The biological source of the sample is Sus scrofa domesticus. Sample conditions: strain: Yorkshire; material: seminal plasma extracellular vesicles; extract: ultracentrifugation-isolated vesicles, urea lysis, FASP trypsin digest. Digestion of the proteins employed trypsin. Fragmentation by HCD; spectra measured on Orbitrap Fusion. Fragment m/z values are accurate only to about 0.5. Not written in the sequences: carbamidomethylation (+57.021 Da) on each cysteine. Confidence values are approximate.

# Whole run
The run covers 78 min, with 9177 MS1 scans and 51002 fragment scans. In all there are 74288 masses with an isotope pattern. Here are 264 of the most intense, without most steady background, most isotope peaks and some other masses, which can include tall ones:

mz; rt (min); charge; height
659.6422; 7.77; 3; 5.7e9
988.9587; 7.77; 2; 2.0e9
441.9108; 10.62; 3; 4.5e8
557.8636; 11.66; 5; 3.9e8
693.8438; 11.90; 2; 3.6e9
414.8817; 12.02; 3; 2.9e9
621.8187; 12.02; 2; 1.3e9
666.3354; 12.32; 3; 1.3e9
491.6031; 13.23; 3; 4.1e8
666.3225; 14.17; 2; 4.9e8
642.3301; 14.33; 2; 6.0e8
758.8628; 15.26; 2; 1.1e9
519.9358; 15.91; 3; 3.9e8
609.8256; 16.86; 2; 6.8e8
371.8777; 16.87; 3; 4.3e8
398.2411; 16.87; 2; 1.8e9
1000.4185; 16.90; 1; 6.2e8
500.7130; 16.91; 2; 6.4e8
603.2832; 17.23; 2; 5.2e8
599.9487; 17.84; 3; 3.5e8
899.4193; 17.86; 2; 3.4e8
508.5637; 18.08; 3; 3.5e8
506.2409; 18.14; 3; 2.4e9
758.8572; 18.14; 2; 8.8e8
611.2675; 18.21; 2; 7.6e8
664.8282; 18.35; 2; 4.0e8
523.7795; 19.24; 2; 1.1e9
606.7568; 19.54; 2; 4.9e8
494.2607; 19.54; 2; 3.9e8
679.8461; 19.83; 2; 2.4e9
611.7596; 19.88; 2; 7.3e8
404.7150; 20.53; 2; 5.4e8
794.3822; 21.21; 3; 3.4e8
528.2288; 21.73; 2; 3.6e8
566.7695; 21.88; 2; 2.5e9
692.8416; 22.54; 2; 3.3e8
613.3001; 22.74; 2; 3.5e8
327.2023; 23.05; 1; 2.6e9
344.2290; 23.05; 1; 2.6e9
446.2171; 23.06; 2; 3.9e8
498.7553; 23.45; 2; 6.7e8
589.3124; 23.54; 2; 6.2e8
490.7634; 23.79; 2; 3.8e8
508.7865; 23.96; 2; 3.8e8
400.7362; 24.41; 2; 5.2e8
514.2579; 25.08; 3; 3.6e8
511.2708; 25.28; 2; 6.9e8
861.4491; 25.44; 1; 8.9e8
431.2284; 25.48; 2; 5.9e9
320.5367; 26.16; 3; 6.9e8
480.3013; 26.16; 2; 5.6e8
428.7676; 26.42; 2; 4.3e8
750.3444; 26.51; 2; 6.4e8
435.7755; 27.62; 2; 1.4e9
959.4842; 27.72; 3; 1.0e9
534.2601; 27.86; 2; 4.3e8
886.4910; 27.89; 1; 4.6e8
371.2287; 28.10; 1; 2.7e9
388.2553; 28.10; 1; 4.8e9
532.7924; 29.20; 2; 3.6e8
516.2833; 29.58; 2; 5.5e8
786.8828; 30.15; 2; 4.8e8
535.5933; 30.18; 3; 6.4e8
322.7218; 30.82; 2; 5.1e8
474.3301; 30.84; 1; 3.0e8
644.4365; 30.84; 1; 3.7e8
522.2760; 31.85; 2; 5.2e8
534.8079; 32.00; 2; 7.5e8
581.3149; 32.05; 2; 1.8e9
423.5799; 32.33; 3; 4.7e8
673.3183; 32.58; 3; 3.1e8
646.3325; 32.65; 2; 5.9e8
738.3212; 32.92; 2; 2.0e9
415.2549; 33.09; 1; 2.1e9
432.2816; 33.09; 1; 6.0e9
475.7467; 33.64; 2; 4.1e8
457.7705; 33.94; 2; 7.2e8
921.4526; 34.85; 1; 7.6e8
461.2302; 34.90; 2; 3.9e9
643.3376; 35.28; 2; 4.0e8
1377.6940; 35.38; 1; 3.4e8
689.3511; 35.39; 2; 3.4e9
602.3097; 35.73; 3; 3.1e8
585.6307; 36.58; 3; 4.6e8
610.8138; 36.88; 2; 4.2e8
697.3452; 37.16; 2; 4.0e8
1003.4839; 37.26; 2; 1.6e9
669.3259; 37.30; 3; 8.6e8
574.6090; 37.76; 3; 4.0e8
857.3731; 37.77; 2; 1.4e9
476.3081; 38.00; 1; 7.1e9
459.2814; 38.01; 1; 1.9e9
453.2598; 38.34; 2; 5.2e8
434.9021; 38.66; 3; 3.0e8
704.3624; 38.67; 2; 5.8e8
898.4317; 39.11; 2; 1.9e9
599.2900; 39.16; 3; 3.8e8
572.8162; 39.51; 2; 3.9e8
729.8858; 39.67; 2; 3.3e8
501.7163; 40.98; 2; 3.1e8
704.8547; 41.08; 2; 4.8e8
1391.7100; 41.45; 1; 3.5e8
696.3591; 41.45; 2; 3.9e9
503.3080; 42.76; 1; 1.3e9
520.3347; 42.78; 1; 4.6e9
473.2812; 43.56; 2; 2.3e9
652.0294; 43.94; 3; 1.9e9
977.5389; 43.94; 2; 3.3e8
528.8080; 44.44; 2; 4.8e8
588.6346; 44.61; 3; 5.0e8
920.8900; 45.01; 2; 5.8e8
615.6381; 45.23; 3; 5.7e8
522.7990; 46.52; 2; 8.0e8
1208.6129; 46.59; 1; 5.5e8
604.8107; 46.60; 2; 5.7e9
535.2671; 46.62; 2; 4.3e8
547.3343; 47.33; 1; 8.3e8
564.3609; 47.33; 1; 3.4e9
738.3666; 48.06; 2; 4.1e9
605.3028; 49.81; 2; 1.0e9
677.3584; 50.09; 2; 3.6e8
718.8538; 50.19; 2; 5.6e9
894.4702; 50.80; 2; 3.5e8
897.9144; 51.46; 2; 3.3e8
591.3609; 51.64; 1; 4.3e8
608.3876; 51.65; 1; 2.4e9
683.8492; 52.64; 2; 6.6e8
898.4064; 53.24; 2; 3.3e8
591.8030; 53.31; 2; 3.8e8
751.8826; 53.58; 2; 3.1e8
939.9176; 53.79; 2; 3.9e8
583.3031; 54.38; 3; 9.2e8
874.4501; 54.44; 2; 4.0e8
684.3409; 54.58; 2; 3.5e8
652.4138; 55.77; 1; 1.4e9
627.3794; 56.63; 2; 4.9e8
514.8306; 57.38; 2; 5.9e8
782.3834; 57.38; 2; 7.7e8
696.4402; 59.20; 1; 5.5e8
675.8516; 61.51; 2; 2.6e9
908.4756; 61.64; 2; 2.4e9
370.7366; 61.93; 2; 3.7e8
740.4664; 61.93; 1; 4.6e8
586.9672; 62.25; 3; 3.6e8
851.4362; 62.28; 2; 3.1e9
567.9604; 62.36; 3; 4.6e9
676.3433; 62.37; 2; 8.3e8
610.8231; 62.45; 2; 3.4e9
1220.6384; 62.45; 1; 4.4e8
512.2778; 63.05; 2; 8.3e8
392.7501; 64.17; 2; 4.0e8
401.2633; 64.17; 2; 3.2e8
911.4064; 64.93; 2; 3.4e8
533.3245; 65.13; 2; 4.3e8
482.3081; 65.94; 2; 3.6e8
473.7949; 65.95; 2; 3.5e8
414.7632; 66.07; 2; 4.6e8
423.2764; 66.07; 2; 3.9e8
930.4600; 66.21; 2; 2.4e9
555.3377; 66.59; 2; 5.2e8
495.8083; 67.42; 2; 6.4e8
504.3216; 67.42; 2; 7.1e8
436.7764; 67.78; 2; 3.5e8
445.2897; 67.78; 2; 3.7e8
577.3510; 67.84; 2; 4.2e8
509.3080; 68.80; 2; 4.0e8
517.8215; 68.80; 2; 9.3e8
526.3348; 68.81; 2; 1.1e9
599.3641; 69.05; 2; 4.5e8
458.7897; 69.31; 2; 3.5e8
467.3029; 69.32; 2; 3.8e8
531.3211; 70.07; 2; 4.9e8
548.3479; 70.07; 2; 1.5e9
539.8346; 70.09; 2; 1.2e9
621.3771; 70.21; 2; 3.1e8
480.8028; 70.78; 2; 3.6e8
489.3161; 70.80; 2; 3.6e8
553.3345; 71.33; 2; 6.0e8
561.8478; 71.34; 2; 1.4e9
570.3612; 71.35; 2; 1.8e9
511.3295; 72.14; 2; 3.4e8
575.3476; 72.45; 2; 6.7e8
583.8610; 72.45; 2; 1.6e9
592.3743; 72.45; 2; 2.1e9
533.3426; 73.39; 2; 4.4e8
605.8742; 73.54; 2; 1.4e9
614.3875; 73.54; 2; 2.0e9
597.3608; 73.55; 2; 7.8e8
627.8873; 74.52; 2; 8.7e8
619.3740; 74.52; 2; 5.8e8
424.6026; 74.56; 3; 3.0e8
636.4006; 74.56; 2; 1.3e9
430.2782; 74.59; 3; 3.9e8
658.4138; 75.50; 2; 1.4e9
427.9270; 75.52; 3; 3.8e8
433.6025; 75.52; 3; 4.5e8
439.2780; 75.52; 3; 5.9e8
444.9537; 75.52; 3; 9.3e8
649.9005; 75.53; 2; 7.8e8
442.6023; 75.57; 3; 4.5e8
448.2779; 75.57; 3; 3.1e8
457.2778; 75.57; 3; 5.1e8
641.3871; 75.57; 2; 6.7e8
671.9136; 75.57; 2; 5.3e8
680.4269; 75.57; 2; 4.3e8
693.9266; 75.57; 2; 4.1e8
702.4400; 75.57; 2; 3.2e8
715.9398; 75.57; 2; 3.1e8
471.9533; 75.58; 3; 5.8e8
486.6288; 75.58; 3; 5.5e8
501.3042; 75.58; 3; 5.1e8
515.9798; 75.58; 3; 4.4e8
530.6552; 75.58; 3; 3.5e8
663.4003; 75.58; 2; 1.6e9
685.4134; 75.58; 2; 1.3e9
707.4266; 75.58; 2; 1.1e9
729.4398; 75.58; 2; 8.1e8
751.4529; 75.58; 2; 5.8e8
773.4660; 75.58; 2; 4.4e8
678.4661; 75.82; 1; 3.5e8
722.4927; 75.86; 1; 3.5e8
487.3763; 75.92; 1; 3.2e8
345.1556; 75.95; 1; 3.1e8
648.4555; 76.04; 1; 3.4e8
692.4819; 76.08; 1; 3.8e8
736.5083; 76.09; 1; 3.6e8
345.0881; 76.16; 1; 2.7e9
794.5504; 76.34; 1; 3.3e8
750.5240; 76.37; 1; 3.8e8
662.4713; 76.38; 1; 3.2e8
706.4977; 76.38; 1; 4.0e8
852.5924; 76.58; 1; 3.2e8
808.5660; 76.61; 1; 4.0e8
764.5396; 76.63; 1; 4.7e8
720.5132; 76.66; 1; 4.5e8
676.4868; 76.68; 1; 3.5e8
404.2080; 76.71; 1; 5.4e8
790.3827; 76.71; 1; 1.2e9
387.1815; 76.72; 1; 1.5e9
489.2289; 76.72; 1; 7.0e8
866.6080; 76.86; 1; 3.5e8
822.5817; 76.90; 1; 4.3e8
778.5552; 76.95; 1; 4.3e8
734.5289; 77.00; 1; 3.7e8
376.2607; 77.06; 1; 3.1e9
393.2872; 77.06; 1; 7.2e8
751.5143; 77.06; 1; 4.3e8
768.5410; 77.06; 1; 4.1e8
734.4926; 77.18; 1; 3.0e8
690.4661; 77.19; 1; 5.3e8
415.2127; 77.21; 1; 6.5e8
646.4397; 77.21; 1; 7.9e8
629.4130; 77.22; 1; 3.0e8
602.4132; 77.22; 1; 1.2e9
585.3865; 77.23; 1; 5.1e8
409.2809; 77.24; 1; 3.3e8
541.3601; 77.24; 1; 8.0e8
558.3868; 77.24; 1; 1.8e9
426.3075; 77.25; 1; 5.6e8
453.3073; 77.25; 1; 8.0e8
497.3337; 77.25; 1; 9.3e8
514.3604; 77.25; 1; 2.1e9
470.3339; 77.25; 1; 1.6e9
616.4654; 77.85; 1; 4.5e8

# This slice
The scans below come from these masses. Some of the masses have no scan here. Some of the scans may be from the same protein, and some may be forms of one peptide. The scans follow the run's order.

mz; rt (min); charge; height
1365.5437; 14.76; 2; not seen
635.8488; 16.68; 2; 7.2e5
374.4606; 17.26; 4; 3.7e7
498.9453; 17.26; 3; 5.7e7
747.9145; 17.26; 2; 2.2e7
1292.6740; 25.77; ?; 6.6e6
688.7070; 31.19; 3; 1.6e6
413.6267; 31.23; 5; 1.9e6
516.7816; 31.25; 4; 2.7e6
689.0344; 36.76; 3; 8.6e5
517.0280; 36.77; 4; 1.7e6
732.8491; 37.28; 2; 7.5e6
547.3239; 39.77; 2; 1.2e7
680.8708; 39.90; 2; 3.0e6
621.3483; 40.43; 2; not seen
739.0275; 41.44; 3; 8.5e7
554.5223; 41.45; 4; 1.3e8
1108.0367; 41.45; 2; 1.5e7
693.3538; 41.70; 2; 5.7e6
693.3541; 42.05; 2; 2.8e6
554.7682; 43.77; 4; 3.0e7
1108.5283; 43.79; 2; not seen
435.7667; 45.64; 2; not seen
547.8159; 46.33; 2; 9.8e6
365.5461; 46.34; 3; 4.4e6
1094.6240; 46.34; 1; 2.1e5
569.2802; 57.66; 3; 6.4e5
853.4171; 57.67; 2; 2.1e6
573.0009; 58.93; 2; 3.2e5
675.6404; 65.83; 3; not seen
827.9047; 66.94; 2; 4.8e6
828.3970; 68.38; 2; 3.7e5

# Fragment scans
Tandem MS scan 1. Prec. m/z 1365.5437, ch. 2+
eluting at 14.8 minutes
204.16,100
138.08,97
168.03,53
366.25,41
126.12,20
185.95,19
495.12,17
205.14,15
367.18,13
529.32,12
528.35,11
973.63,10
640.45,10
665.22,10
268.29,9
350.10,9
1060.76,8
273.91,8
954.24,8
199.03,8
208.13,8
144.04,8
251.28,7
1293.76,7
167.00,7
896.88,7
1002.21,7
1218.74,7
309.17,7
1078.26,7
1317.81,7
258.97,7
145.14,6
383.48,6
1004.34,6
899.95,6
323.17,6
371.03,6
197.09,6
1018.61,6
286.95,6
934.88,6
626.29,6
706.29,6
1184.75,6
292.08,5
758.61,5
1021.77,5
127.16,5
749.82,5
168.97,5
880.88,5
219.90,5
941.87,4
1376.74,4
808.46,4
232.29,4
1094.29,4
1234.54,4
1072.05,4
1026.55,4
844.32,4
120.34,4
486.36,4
Best hit: unknown

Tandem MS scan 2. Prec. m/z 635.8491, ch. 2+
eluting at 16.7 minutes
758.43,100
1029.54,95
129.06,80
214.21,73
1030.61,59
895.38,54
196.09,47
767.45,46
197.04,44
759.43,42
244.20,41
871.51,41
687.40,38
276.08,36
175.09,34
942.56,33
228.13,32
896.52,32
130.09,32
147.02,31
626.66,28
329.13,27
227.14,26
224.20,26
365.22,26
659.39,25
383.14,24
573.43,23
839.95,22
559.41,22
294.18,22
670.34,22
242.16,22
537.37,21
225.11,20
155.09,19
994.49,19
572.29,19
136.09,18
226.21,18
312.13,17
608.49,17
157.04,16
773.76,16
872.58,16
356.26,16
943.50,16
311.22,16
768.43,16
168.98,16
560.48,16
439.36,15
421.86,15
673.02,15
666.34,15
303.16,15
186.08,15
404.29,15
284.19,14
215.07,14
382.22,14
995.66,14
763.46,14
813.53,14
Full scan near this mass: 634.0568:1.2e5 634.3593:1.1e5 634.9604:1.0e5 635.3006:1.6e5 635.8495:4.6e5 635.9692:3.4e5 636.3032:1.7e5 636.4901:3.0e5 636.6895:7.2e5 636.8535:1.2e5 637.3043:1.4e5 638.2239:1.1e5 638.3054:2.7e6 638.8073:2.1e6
Best hit: QLSALAQQQQR [99%]
Protein: Envoplakin (EVPL, A0A8D0S2A0)
Matched peaks: y6 at 758.43; y9 at 1029.54; a2 at 214.21; y9 isotope at 1030.61; y6 isotope at 759.43; y7 at 871.51; y5 at 687.40; y1 at 175.09; y8 at 942.56; b3 at 329.13; b2-H2O at 224.20; b4-NH3 at 383.14; y4 at 559.41; y5-NH3 at 670.34; b2 at 242.16; b3-NH3 at 312.13; y7 isotope at 872.58; y8 isotope at 943.50; b3-H2O at 311.22; y2 at 303.16; b4-H2O at 382.22

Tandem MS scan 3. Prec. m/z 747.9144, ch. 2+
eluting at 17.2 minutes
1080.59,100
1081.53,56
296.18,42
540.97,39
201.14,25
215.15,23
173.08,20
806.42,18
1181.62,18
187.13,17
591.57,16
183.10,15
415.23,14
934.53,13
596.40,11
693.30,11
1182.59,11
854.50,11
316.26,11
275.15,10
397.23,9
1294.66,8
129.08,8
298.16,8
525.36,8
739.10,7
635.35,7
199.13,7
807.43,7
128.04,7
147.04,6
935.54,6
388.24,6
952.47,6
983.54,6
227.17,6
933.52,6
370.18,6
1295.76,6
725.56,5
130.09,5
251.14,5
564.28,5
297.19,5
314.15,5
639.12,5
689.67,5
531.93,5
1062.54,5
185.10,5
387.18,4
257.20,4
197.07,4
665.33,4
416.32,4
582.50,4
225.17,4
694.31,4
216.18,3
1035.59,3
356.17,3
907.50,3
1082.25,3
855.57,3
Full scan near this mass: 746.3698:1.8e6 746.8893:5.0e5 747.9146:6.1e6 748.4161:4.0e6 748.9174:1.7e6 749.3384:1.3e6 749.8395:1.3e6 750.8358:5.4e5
Best hit: VTLTPEEEAHLKK [99%]
Protein: L-lactate dehydrogenase A chain (LDHA, P00339)
Matched peaks: y9 at 1080.59; y9 isotope at 1081.53; b3-H2O at 296.18; y9^2 at 540.97; b2 at 201.14; a2 at 173.08; y10 at 1181.62; y10^2 at 591.57; b2-H2O at 183.10; b4 at 415.23; y5 at 596.40; y10 isotope at 1182.59; y7 at 854.50; y2 at 275.15; b4-H2O at 397.23; y11 at 1294.66; y1-H2O at 129.08; y4 at 525.36; precursor-H2O^2 at 739.10; y1 at 147.04; y3 at 388.24; b9-H2O at 952.47; y8 at 983.54; y11 isotope at 1295.76; y6 at 725.56; b3 at 314.15; y9-H2O at 1062.54; a4 at 387.18; y2-H2O at 257.20; b4 isotope at 416.32; y7 isotope at 855.57

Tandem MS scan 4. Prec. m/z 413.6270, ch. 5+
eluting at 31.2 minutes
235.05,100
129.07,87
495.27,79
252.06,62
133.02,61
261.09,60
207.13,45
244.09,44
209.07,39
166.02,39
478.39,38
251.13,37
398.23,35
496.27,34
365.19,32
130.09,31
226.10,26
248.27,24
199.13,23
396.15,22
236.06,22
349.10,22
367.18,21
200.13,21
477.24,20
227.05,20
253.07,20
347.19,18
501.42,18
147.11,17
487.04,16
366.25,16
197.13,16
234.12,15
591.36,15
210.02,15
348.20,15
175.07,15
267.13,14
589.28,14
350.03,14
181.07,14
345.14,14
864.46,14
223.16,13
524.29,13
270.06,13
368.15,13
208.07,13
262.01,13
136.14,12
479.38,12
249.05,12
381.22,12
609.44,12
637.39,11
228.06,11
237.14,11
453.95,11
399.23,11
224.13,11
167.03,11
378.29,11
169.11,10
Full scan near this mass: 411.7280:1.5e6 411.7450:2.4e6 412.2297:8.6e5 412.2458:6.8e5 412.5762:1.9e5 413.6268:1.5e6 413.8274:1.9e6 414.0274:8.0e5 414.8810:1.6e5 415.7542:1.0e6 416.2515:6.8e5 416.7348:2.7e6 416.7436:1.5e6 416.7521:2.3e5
Best hit: DQLIHNLLKEEHVPHNK [90%]
Protein: L-lactate dehydrogenase A chain (LDHA, P00339)
Matched peaks: y1-H2O at 129.07; y4 at 495.27; y2 at 261.09; b2 at 244.09; y3 at 398.23; y4 isotope at 496.27; b2-H2O at 226.10; y4^2 at 248.27; y4-H2O at 477.24; y1 at 147.11; b5-H2O at 589.28; y3-NH3 at 381.22; y3 isotope at 399.23

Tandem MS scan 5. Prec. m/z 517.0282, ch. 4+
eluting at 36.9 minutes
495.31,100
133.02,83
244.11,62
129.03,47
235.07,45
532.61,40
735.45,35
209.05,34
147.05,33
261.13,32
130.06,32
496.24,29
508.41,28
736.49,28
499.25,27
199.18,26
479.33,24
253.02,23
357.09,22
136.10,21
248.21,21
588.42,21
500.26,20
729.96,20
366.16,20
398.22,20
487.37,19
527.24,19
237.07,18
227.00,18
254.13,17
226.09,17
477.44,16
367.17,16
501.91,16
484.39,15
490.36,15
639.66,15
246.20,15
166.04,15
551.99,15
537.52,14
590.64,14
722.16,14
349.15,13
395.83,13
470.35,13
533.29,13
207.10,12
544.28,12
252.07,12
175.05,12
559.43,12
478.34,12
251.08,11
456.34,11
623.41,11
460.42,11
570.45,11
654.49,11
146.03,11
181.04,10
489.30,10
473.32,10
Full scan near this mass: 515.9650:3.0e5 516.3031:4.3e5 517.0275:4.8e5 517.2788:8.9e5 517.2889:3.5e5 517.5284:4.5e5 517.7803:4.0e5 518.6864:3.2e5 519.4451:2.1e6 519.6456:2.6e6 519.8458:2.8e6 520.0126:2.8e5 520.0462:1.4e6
Compared with scan 4, this peptide measures about 0.99 Da heavier. The peaks in common include that scan's b2, y1, y2 and y3.
Best hit: DQLIHN[+0.9840]LLKEEHVPHNK [95%]
Protein: L-lactate dehydrogenase A chain (LDHA, P00339)
Matched peaks: y4 or y8^2 at 495.31; b2 at 244.11; y1-H2O at 129.03; y13^3 at 532.61; y1 at 147.05; y2 at 261.13; b3 at 357.09; y12^2 at 729.96; y3 at 398.22; b2-NH3 at 227.00; b2-H2O at 226.09; y9^2 at 559.43

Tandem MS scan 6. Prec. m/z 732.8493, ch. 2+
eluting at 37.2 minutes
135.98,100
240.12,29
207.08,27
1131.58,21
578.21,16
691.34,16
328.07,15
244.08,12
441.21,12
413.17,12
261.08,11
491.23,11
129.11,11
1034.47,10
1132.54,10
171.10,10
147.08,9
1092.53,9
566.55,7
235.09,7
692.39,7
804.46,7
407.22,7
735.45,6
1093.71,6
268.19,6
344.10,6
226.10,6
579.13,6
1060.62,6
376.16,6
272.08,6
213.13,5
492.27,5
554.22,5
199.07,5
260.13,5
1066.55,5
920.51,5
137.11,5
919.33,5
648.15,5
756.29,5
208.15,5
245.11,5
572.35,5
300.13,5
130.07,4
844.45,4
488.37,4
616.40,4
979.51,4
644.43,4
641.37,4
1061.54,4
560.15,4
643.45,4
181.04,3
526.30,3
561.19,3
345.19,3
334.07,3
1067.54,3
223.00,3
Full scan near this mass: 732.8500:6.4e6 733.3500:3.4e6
Best hit: IGYPDDIISN[+0.9840]DNK [95%]
Protein: Neprilysin (A0A8D2ADQ3)
Matched peaks: imm Y at 135.98; y10 at 1131.58; y5 at 578.21; y6 at 691.34; y2-NH3 at 244.08; b4-H2O at 413.17; y2 at 261.08; y4 at 491.23; y1-H2O at 129.11; y9 at 1034.47; y10 isotope at 1132.54; b2 at 171.10; y1 at 147.08; y6 isotope at 692.39; y7 at 804.46; y5 isotope at 579.13; y3 at 376.16; b7-H2O at 756.29; y5-H2O at 560.15; b3 at 334.07

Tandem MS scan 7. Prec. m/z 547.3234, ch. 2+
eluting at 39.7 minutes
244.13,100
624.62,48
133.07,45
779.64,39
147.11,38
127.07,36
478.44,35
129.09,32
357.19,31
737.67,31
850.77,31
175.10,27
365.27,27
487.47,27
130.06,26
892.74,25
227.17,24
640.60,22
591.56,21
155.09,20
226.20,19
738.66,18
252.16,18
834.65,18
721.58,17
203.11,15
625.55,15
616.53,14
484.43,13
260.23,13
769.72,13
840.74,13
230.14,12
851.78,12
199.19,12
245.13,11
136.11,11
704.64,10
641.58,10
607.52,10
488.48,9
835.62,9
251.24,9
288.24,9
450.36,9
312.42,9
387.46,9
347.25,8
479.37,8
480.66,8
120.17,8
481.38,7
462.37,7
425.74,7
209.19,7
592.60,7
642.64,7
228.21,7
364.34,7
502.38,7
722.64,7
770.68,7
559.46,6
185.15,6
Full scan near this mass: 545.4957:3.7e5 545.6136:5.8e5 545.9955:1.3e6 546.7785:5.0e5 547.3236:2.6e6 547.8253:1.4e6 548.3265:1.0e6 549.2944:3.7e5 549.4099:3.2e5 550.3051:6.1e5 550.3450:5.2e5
Relative to scan 5, the neutral mass is about 971.45 Da lighter. Shared peaks include scan 5's b2, b3 and y1.
Best hit: DQLIHNLLK [99%]
Protein: L-lactate dehydrogenase A chain (LDHA, P00339)
Matched peaks: b2 at 244.13; y5 at 624.62; y1 at 147.11; b3 at 357.19; y6 at 737.67; y7 at 850.77; y4 at 487.47; b2-NH3 at 227.17; b2-H2O at 226.20; y6 isotope at 738.66; b7 at 834.65; b6 at 721.58; y5 isotope at 625.55; y2 at 260.23; y7 isotope at 851.78; b5 at 607.52; y4 isotope at 488.48; b7 isotope at 835.62; b6 isotope at 722.64

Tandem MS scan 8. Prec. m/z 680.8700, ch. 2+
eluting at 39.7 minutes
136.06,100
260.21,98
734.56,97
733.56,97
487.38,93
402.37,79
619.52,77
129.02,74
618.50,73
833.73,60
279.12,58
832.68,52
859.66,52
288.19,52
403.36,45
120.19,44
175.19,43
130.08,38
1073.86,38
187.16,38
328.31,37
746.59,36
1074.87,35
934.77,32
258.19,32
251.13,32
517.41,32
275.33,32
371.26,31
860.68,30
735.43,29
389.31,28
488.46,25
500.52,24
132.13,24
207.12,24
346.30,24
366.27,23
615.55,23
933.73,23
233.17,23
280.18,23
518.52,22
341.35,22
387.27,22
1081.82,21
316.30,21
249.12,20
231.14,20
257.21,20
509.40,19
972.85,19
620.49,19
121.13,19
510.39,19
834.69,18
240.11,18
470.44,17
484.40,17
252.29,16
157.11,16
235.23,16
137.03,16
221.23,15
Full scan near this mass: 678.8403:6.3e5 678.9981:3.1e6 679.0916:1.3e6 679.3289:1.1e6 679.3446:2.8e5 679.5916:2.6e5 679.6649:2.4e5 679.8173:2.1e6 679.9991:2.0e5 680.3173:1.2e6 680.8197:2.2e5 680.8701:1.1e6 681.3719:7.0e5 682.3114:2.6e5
Best hit: [+42.0106]-MNEAKVKETLR [25%] / something unlisted [75%]
Protein: non-specific serine/threonine protein kinase (KSR1, A0A8D1Z9U7), if the peptide is right
Matched peaks: a2 at 260.21; b2 or y2 at 288.19; y1 at 175.19; y9 at 1073.86; y3 or a3 at 389.31; b4-H2O at 470.44; y1-H2O at 157.11

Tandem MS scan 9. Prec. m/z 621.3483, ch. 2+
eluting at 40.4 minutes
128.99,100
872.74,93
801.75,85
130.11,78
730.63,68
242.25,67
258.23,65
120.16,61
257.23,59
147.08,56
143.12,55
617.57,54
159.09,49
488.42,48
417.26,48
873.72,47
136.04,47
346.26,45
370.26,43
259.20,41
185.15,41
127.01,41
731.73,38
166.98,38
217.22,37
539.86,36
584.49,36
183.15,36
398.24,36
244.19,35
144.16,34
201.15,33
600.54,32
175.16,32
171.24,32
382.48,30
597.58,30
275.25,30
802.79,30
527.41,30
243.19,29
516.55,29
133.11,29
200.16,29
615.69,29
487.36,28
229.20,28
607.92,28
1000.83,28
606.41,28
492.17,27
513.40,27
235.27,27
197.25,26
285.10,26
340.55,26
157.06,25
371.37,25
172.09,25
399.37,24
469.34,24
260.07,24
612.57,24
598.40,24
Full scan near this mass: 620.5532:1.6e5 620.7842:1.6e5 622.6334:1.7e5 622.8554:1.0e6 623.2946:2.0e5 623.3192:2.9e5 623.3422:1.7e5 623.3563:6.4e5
Best hit: AGLQAALEAAAQK [99%]
Protein: Envoplakin (EVPL, A0A8D0S2A0)
Matched peaks: b2 at 128.99; y9 at 872.74; y8 at 801.75; y7 at 730.63; b3 at 242.25; y2-H2O at 257.23; y1 at 147.08; y6 at 617.57; y5 at 488.42; y4 at 417.26; y9 isotope at 873.72; y3 at 346.26; b4 at 370.26; y7 isotope at 731.73; y2 at 275.25; y8 isotope at 802.79; y10 at 1000.83; precursor-H2O^2 at 612.57

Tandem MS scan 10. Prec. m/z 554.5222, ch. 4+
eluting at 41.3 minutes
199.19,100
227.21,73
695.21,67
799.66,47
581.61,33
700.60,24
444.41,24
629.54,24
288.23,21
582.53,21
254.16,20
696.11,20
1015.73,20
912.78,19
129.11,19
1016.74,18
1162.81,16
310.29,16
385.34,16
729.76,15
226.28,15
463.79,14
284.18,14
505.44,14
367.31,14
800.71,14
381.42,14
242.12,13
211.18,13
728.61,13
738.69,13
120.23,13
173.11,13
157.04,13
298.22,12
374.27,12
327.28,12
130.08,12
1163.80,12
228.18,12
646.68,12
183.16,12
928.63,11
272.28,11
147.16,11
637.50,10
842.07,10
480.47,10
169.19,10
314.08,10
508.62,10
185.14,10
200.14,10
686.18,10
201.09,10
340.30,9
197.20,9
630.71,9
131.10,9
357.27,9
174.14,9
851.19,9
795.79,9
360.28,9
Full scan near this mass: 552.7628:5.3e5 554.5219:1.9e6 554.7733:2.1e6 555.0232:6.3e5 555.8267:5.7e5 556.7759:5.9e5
Best hit: IIGTLQNSPEFSEAFHCHK [99%]
Protein: Neprilysin (A0A8D2ADQ3)
Matched peaks: a2 at 199.19; b2 at 227.21; y11^2 at 695.21; y6 at 799.66; y4 at 581.61; y3 at 444.41; y8 at 1015.73; y9 at 1162.81; b4 at 385.34; y2 or b3 at 284.18; y6 isotope at 800.71; y5 at 728.61; y12^2 at 738.69; imm F at 120.23; y9 isotope at 1163.80; y10^2 at 646.68; y7 at 928.63; y1 at 147.16; b5-H2O at 480.47; y8^2 at 508.62; y13^2 at 795.79

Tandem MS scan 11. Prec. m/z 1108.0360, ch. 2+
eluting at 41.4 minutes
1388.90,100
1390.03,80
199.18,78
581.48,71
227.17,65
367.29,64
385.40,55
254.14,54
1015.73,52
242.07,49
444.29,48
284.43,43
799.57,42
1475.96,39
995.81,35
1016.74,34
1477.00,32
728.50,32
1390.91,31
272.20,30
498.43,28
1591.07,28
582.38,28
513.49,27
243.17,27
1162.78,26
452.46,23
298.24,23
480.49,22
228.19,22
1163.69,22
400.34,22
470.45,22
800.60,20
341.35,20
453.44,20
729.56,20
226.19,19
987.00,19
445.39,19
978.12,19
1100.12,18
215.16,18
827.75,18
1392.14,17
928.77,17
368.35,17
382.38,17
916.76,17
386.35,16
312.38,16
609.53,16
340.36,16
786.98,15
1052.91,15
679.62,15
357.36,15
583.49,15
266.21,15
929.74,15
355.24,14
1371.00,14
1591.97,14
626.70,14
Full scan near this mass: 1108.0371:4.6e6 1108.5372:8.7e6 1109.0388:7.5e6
Same neutral mass as scan 10, at another charge and at about the same time. The peaks in common include scan 10's b4, y3, y4, y5, y6, y7, y8 and y9.
Best hit: IIGTLQNSPEFSEAFHCHK [99%]
Protein: Neprilysin (A0A8D2ADQ3)
Matched peaks: y11 at 1388.90; y11 isotope at 1390.03; a2 at 199.18; y4 at 581.48; b2 at 227.17; b4-H2O at 367.29; b4 at 385.40; y8 at 1015.73; y3 at 444.29; y2 or b3 at 284.43; y6 at 799.57; y12 at 1475.96; y8 isotope at 1016.74; y12 isotope at 1477.00; y5 at 728.50; b5 at 498.43; y4 isotope at 582.38; y9 at 1162.78; b5-H2O at 480.49; y9 isotope at 1163.69; a5 at 470.45; y6 isotope at 800.60; y5 isotope at 729.56; y3 isotope at 445.39; b8 at 827.75; y7 at 928.77; b4-H2O isotope at 368.35; b4 isotope at 386.35; b6-NH3 at 609.53; a4 at 357.36; y2-H2O or b3-H2O at 266.21; b6 at 626.70

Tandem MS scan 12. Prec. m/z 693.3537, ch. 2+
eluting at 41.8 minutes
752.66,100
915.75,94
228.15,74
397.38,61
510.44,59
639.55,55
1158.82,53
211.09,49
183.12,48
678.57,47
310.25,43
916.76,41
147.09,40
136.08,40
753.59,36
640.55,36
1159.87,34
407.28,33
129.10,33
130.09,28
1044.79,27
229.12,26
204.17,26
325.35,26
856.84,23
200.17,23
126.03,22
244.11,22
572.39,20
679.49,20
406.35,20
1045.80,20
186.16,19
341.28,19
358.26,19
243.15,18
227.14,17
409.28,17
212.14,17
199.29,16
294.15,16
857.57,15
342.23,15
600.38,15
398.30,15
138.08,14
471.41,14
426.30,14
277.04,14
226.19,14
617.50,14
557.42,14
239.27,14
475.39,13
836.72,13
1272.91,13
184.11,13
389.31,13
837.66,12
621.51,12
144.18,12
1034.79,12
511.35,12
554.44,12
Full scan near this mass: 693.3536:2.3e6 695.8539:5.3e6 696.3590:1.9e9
Best hit: LNNEYLELSYK [99%]
Protein: Neprilysin (A0A8D2ADQ3)
Matched peaks: y6 at 752.66; y7 at 915.75; b2 at 228.15; y3 at 397.38; y4 at 510.44; y5 at 639.55; y9 at 1158.82; y2 at 310.25; y7 isotope at 916.76; y1 at 147.09; imm Y at 136.08; y6 isotope at 753.59; y9 isotope at 1159.87; y8 at 1044.79; b3-NH3 at 325.35; a2 at 200.17; y8 isotope at 1045.80; y3 isotope at 398.30; b4 at 471.41; b5-NH3 at 617.50; y10 at 1272.91; y5-H2O at 621.51; y4 isotope at 511.35

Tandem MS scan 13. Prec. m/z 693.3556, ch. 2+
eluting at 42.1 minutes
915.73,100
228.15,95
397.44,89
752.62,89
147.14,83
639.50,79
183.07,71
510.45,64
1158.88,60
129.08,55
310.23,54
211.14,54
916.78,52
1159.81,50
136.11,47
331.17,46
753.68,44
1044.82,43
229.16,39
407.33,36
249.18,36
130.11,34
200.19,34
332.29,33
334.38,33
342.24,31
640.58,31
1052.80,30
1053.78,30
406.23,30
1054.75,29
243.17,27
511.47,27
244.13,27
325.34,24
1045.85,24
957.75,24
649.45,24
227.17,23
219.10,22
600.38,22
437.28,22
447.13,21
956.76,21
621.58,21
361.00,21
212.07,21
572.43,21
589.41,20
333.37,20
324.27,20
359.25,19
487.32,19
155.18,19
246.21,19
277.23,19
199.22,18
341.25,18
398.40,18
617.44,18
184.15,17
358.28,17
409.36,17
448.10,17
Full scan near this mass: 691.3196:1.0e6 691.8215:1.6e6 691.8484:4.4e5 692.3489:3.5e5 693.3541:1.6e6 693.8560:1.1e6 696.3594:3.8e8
The same precursor as scan 12 and at about the same time. The peaks in common include scan 12's y2, y3, y4, y5, y6, y7, y8 and y9.
Best hit: LNNEYLELSYK [99%]
Protein: Neprilysin (A0A8D2ADQ3)
Matched peaks: y7 at 915.73; b2 at 228.15; y3 at 397.44; y6 at 752.62; y1 at 147.14; y5 at 639.50; y4 at 510.45; y9 at 1158.88; y2 at 310.23; y7 isotope at 916.78; y9 isotope at 1159.81; imm Y at 136.11; y6 isotope at 753.68; y8 at 1044.82; a2 at 200.19; b3 at 342.24; y5 isotope at 640.58; y4 isotope at 511.47; b3-NH3 at 325.34; y8 isotope at 1045.85; y5-H2O at 621.58; b3-H2O at 324.27; y3 isotope at 398.40; b5-NH3 at 617.44

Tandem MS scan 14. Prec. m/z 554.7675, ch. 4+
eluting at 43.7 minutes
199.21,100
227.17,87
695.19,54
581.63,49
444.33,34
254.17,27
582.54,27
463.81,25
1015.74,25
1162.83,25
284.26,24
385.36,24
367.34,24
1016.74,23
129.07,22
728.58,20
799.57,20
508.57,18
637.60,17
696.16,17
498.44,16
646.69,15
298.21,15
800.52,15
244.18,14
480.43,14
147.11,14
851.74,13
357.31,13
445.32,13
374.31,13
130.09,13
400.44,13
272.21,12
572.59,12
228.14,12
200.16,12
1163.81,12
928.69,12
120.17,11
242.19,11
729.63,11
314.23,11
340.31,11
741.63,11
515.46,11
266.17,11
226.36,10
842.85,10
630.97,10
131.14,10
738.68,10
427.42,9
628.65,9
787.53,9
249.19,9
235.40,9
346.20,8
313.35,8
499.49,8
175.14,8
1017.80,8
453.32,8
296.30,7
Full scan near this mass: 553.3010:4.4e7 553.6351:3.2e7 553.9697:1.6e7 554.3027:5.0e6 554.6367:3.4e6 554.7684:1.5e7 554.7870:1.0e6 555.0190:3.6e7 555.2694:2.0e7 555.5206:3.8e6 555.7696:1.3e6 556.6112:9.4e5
Best hit: IIGTLQN[+0.9840]SPEFSEAFHCHK [20%] / IIGTLQ[+0.9840]NSPEFSEAFHCHK [5%] / something unlisted [75%]
Protein: Neprilysin (A0A8D2ADQ3), if the peptide is right
Matched peaks for the first candidate: a2 at 199.21; b2 at 227.17; y11^2 at 695.19; y4 or y9^2 at 581.63; y3 at 444.33; y8 at 1015.74; y9 at 1162.83; y2 or b3 at 284.26; b4 at 385.36; b4-H2O at 367.34; y5 at 728.58; y6 at 799.57; y8^2 at 508.57; b5 at 498.44; y10^2 at 646.69; b5-H2O at 480.43; y1 at 147.11; y3 isotope at 445.32; y6^2 at 400.44; y9 isotope at 1163.81; y7 at 928.69; imm F at 120.17; y5 isotope at 729.63; b7 at 741.63; y12^2 at 738.68

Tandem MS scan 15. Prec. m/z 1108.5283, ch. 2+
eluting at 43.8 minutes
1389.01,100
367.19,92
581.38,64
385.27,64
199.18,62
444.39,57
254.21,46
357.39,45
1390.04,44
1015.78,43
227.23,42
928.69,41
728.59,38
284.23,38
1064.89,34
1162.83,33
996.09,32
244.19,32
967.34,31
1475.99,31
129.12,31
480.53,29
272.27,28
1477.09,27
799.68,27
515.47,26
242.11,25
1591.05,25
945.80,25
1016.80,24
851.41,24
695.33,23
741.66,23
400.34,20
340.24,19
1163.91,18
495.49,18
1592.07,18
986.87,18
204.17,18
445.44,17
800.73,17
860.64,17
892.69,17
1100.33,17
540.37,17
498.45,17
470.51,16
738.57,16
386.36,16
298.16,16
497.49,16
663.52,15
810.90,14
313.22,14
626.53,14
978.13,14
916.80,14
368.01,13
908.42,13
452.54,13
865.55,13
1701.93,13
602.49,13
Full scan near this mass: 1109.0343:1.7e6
Against scan 10, this peptide measures about 0.98 Da heavier. Recurring here: scan 10's y3, y4, y5, y6, y7, y8, y9 and y12^2.
Best hit: IIGTLQN[+0.9840]SPEFSEAFHCHK [95%]
Protein: Neprilysin (A0A8D2ADQ3)
Matched peaks: y11 at 1389.01; y4 at 581.38; b4 at 385.27; a2 at 199.18; y3 at 444.39; y11 isotope at 1390.04; y8 at 1015.78; b2 at 227.23; y7 at 928.69; y5 at 728.59; y2 or b3 at 284.23; y9 at 1162.83; y16^2 or b17^2 at 967.34; y12 at 1475.99; b5-H2O at 480.53; y12 isotope at 1477.09; y6 at 799.68; y13 at 1591.05; y8 isotope at 1016.80; b7 at 741.66; y9 isotope at 1163.91; y13 isotope at 1592.07; y17-H2O^2 at 986.87; y3 isotope at 445.44; b5 at 498.45; a5 at 470.51; y12^2 at 738.57; b4 isotope at 386.36; b6 at 626.53; y15^2 at 916.80; y14-NH3 at 1701.93

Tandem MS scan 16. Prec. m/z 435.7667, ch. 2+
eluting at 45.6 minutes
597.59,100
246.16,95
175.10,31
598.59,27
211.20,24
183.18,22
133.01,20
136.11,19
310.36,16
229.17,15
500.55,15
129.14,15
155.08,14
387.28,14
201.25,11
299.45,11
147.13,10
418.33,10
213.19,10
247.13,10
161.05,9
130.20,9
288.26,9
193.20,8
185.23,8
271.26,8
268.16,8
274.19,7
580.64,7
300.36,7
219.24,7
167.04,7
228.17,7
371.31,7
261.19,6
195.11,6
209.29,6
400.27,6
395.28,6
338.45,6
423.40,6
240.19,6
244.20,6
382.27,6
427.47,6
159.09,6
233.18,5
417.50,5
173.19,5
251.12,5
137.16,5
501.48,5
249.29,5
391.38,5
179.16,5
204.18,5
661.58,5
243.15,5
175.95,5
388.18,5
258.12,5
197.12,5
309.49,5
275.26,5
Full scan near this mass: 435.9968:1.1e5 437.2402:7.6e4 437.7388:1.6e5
Best hit: CLPLVLR [95%]
Protein: Adenylate cyclase type 8 (ADCY8, A0A287AWF4)
Matched peaks: y5 at 597.59; a2 at 246.16; y1 at 175.10; y5 isotope at 598.59; a1 at 133.01; y4 at 500.55; y3 at 387.28; y5^2 at 299.45; y2 at 288.26; y2-NH3 at 271.26; b2 at 274.19; b3 at 371.31; y4 isotope at 501.48; y3 isotope at 388.18

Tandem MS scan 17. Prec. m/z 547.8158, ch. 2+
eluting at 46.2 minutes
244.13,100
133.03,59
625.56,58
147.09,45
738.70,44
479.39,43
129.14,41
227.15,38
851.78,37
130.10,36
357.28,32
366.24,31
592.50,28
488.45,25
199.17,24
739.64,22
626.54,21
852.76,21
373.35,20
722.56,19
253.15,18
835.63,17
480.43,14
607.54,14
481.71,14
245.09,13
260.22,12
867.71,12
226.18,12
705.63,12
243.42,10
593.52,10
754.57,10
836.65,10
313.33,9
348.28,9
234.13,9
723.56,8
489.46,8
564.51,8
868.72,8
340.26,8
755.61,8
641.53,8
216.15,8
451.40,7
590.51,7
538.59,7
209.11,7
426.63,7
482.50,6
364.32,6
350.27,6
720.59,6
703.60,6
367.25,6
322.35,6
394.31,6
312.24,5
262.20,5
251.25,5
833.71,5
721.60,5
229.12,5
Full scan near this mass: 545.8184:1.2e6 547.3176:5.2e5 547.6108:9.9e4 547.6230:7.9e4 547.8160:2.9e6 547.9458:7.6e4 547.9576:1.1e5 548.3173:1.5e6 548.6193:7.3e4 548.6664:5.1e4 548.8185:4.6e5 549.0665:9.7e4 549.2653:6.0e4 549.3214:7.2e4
Against scan 7, this peptide measures about 0.98 Da heavier. Shared peaks include that scan's b2, b3, b5, y1 and y2.
Best hit: DQLIHN[+0.9840]LLK [99%]
Protein: L-lactate dehydrogenase A chain (LDHA, P00339)
Matched peaks: b2 at 244.13; y5 at 625.56; y1 at 147.09; y6 at 738.70; y1-H2O at 129.14; b2-NH3 at 227.15; y7 at 851.78; b3 at 357.28; y4 at 488.45; y6 isotope at 739.64; y5 isotope at 626.54; y7 isotope at 852.76; y3 at 373.35; b6 at 722.56; b7 at 835.63; b5 at 607.54; y2 at 260.22; b2-H2O at 226.18; b6-NH3 at 705.63; y2-NH3 at 243.42; b7 isotope at 836.65; y5^2 at 313.33; b6 isotope at 723.56; y4 isotope at 489.46; b3-NH3 at 340.26; a2 at 216.15; b5-NH3 at 590.51; y7^2 at 426.63; y6-H2O at 720.59; y7-H2O at 833.71

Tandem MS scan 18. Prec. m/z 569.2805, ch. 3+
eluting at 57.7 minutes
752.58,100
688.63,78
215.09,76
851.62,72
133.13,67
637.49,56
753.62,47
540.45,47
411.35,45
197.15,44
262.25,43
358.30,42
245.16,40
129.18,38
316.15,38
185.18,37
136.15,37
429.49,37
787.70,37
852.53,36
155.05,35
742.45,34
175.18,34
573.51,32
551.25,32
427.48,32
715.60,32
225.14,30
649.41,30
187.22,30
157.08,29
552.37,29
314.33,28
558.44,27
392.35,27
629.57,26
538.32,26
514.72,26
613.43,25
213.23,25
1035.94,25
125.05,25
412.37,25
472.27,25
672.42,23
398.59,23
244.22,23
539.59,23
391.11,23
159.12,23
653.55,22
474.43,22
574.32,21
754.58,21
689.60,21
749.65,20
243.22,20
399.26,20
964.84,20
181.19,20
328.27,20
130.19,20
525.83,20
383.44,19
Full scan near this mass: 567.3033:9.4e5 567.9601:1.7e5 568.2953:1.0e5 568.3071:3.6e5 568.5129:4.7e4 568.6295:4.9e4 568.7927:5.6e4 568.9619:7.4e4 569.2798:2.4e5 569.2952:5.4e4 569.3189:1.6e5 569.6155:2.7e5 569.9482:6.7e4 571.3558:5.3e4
Best hit: ELADEIALVDVM[+15.9949]EDK [99%]
Protein: L-lactate dehydrogenase A chain (LDHA, P00339)
Matched peaks: y6 at 752.58; y7 at 851.62; y5 at 637.49; y6 isotope at 753.62; b5-H2O at 540.45; b4-H2O at 411.35; y2 at 262.25; b4 at 429.49; y7 isotope at 852.53; b7 at 742.45; b3 at 314.33; b5 at 558.44; y4 at 538.32; y2-H2O at 244.22; b6-H2O at 653.55; b2 at 243.22; y8 at 964.84

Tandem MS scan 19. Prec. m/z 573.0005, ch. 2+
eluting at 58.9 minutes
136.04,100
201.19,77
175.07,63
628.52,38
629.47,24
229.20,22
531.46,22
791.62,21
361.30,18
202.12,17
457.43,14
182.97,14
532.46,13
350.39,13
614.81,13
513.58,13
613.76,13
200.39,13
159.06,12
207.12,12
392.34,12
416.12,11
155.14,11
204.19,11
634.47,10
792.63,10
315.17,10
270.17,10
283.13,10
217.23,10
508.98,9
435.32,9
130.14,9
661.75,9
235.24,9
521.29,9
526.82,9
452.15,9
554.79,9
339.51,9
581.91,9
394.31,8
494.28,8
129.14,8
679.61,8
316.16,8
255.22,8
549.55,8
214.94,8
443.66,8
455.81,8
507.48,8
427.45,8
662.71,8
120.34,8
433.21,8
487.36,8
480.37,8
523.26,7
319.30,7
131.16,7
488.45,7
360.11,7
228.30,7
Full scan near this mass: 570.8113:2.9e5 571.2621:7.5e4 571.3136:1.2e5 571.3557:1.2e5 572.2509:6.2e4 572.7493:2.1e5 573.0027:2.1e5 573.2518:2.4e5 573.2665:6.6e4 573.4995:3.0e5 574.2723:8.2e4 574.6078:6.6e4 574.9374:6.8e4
Best hit: none found

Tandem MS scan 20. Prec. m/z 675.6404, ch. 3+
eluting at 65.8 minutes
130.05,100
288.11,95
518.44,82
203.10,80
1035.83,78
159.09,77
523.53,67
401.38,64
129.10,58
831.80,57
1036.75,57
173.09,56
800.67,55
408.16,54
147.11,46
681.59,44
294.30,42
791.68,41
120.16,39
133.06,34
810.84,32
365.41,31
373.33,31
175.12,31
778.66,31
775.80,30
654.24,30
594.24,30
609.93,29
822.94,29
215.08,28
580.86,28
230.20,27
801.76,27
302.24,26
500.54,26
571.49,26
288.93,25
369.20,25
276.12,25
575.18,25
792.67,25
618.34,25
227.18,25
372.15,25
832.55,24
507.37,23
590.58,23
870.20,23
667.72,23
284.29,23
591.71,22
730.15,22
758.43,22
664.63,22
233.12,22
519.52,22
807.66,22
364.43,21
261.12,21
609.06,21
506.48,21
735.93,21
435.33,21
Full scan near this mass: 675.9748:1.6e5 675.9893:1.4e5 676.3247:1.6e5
Best hit: DGDLVDWWTQQSAN[+0.9840]NFK [85%] / DGDLVDWWTQQSANN[+0.9840]FK [10%]
Protein: Neprilysin (A0A8D2ADQ3)
Matched peaks for the first candidate: b3 at 288.11; imm W at 159.09; y4 at 523.53; b4 at 401.38; y1-H2O at 129.10; b2 at 173.09; b14-H2O^2 at 800.67; y3 at 408.16; y1 at 147.11; y6 at 681.59; y2 at 294.30; imm F at 120.16; y5 at 594.24; b10^2 at 609.06

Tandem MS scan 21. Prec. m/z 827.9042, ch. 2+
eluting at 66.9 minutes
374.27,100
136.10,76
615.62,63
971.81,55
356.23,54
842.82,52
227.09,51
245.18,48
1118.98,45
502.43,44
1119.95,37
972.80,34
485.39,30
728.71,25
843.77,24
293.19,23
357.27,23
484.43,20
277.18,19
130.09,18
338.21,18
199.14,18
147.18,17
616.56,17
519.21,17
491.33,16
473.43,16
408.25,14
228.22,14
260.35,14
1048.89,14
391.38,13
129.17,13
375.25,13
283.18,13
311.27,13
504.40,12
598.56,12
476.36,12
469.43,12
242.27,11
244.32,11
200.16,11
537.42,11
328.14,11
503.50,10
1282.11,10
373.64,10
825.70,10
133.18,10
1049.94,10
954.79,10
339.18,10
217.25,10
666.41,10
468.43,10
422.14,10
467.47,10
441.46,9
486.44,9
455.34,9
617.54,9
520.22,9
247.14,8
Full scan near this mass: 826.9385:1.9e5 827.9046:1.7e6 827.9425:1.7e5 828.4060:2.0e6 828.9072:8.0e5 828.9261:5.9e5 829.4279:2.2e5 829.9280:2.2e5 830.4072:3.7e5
Best hit: EDEYFENIIQNLK [99%]
Protein: Neprilysin (A0A8D2ADQ3)
Matched peaks: b3 or y3 at 374.27; imm Y at 136.10; y5 at 615.62; y8 at 971.81; b3-H2O or y3-H2O at 356.23; y7 at 842.82; b2-H2O at 227.09; b2 at 245.18; y9 at 1118.98; y4 at 502.43; y9 isotope at 1119.95; y8 isotope at 972.80; y6 at 728.71; y7 isotope at 843.77; y4-H2O at 484.43; y1 at 147.18; y5 isotope at 616.56; b4-H2O at 519.21; y2 at 260.35; y5-NH3 at 598.56; y2-H2O at 242.27; b4 at 537.42; y4 isotope at 503.50; y7-NH3 at 825.70; y8-NH3 at 954.79; a2 at 217.25; b5-H2O at 666.41; y7^2 at 422.14

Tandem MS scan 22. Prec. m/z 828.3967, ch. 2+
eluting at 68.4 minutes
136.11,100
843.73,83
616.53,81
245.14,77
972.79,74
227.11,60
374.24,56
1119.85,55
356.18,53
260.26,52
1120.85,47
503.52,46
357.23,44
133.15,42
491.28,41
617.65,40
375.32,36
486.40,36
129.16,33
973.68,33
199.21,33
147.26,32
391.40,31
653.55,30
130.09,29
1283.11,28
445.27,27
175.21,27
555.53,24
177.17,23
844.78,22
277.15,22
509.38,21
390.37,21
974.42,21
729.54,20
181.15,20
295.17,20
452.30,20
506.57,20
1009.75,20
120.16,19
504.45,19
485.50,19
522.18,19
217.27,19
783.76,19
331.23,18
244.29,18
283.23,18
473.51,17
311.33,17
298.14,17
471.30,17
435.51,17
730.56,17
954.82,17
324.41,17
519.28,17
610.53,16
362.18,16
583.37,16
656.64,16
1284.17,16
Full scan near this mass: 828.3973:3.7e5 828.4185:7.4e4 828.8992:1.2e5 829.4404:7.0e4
Against scan 21, this peptide measures about 0.99 Da heavier. The peaks in common include scan 21's b2, y1 and y2.
Best hit: EDEYFENIIQN[+0.9840]LK [99%]
Protein: Neprilysin (A0A8D2ADQ3)
Matched peaks: imm Y at 136.11; y7 at 843.73; y5 at 616.53; b2 at 245.14; y8 at 972.79; b2-H2O at 227.11; b3 at 374.24; y9 at 1119.85; b3-H2O at 356.18; y2 at 260.26; y9 isotope at 1120.85; y4 at 503.52; y5 isotope at 617.65; y1-H2O at 129.16; y8 isotope at 973.68; y1 at 147.26; y7 isotope at 844.78; a4 at 509.38; y6 at 729.54; imm F at 120.16; y4 isotope at 504.45; y4-H2O at 485.50; a2 at 217.27; b4-H2O at 519.28

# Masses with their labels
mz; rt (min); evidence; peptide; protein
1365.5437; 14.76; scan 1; unknown; -
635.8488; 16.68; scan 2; QLSALAQQQQR; EVPL
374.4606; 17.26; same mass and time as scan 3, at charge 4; VTLTPEEEAHLKK; LDHA
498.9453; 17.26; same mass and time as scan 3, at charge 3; VTLTPEEEAHLKK; LDHA
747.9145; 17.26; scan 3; VTLTPEEEAHLKK; LDHA
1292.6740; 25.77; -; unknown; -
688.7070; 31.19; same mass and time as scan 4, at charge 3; DQLIHNLLKEEHVPHNK; LDHA
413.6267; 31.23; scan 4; DQLIHNLLKEEHVPHNK; LDHA
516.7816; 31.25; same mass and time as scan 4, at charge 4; DQLIHNLLKEEHVPHNK; LDHA
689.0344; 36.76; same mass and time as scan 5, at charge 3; DQLIHN[+0.9840]LLKEEHVPHNK; LDHA
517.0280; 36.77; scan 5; DQLIHN[+0.9840]LLKEEHVPHNK; LDHA
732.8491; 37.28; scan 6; IGYPDDIISN[+0.9840]DNK; Neprilysin (A0A8D2ADQ3)
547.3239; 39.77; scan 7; DQLIHNLLK; LDHA
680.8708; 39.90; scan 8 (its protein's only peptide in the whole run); [+42.0106]-MNEAKVKETLR (only a guess); KSR1, if the peptide is right (rests on one peptide)
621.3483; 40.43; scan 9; AGLQAALEAAAQK; EVPL
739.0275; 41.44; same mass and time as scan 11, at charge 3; IIGTLQNSPEFSEAFHCHK; Neprilysin (A0A8D2ADQ3)
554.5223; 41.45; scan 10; IIGTLQNSPEFSEAFHCHK; Neprilysin (A0A8D2ADQ3)
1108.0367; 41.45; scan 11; IIGTLQNSPEFSEAFHCHK; Neprilysin (A0A8D2ADQ3)
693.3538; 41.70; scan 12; LNNEYLELSYK; Neprilysin (A0A8D2ADQ3)
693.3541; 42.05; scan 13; LNNEYLELSYK; Neprilysin (A0A8D2ADQ3)
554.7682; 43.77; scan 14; IIGTLQN[+0.9840]SPEFSEAFHCHK (only a guess); Neprilysin (A0A8D2ADQ3), if the peptide is right
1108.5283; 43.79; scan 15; IIGTLQN[+0.9840]SPEFSEAFHCHK; Neprilysin (A0A8D2ADQ3)
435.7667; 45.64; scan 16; CLPLVLR; ADCY8
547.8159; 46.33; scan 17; DQLIHN[+0.9840]LLK; LDHA
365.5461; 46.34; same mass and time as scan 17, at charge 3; DQLIHN[+0.9840]LLK; LDHA
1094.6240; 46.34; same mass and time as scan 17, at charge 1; DQLIHN[+0.9840]LLK; LDHA
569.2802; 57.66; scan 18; ELADEIALVDVM[+15.9949]EDK; LDHA
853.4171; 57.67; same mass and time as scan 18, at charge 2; ELADEIALVDVM[+15.9949]EDK; LDHA
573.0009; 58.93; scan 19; unknown; -
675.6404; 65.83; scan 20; DGDLVDWWTQQSAN[+0.9840]NFK (site uncertain); Neprilysin (A0A8D2ADQ3)
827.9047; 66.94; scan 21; EDEYFENIIQNLK; Neprilysin (A0A8D2ADQ3)
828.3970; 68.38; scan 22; EDEYFENIIQN[+0.9840]LK; Neprilysin (A0A8D2ADQ3)

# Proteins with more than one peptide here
- Scans 2 and 9: 2 peptides of Envoplakin (EVPL, A0A8D0S2A0). These scans cover residues 238-248 and 1009-1021 of its 2055 residues.
- Scans 3, 4, 5, 7, 17 and 18: 4 peptides of L-lactate dehydrogenase A chain (LDHA, P00339). These scans cover residues 6-22, 43-57 and 306-318 of its 332 residues.
- Scans 6, 10, 11, 12, 13, 15, 20, 21 and 22: 5 peptides of Neprilysin (A0A8D2ADQ3). These scans cover residues 480-516, 600-616 and 719-737 of its 750 residues. Scan 14 may belong here too.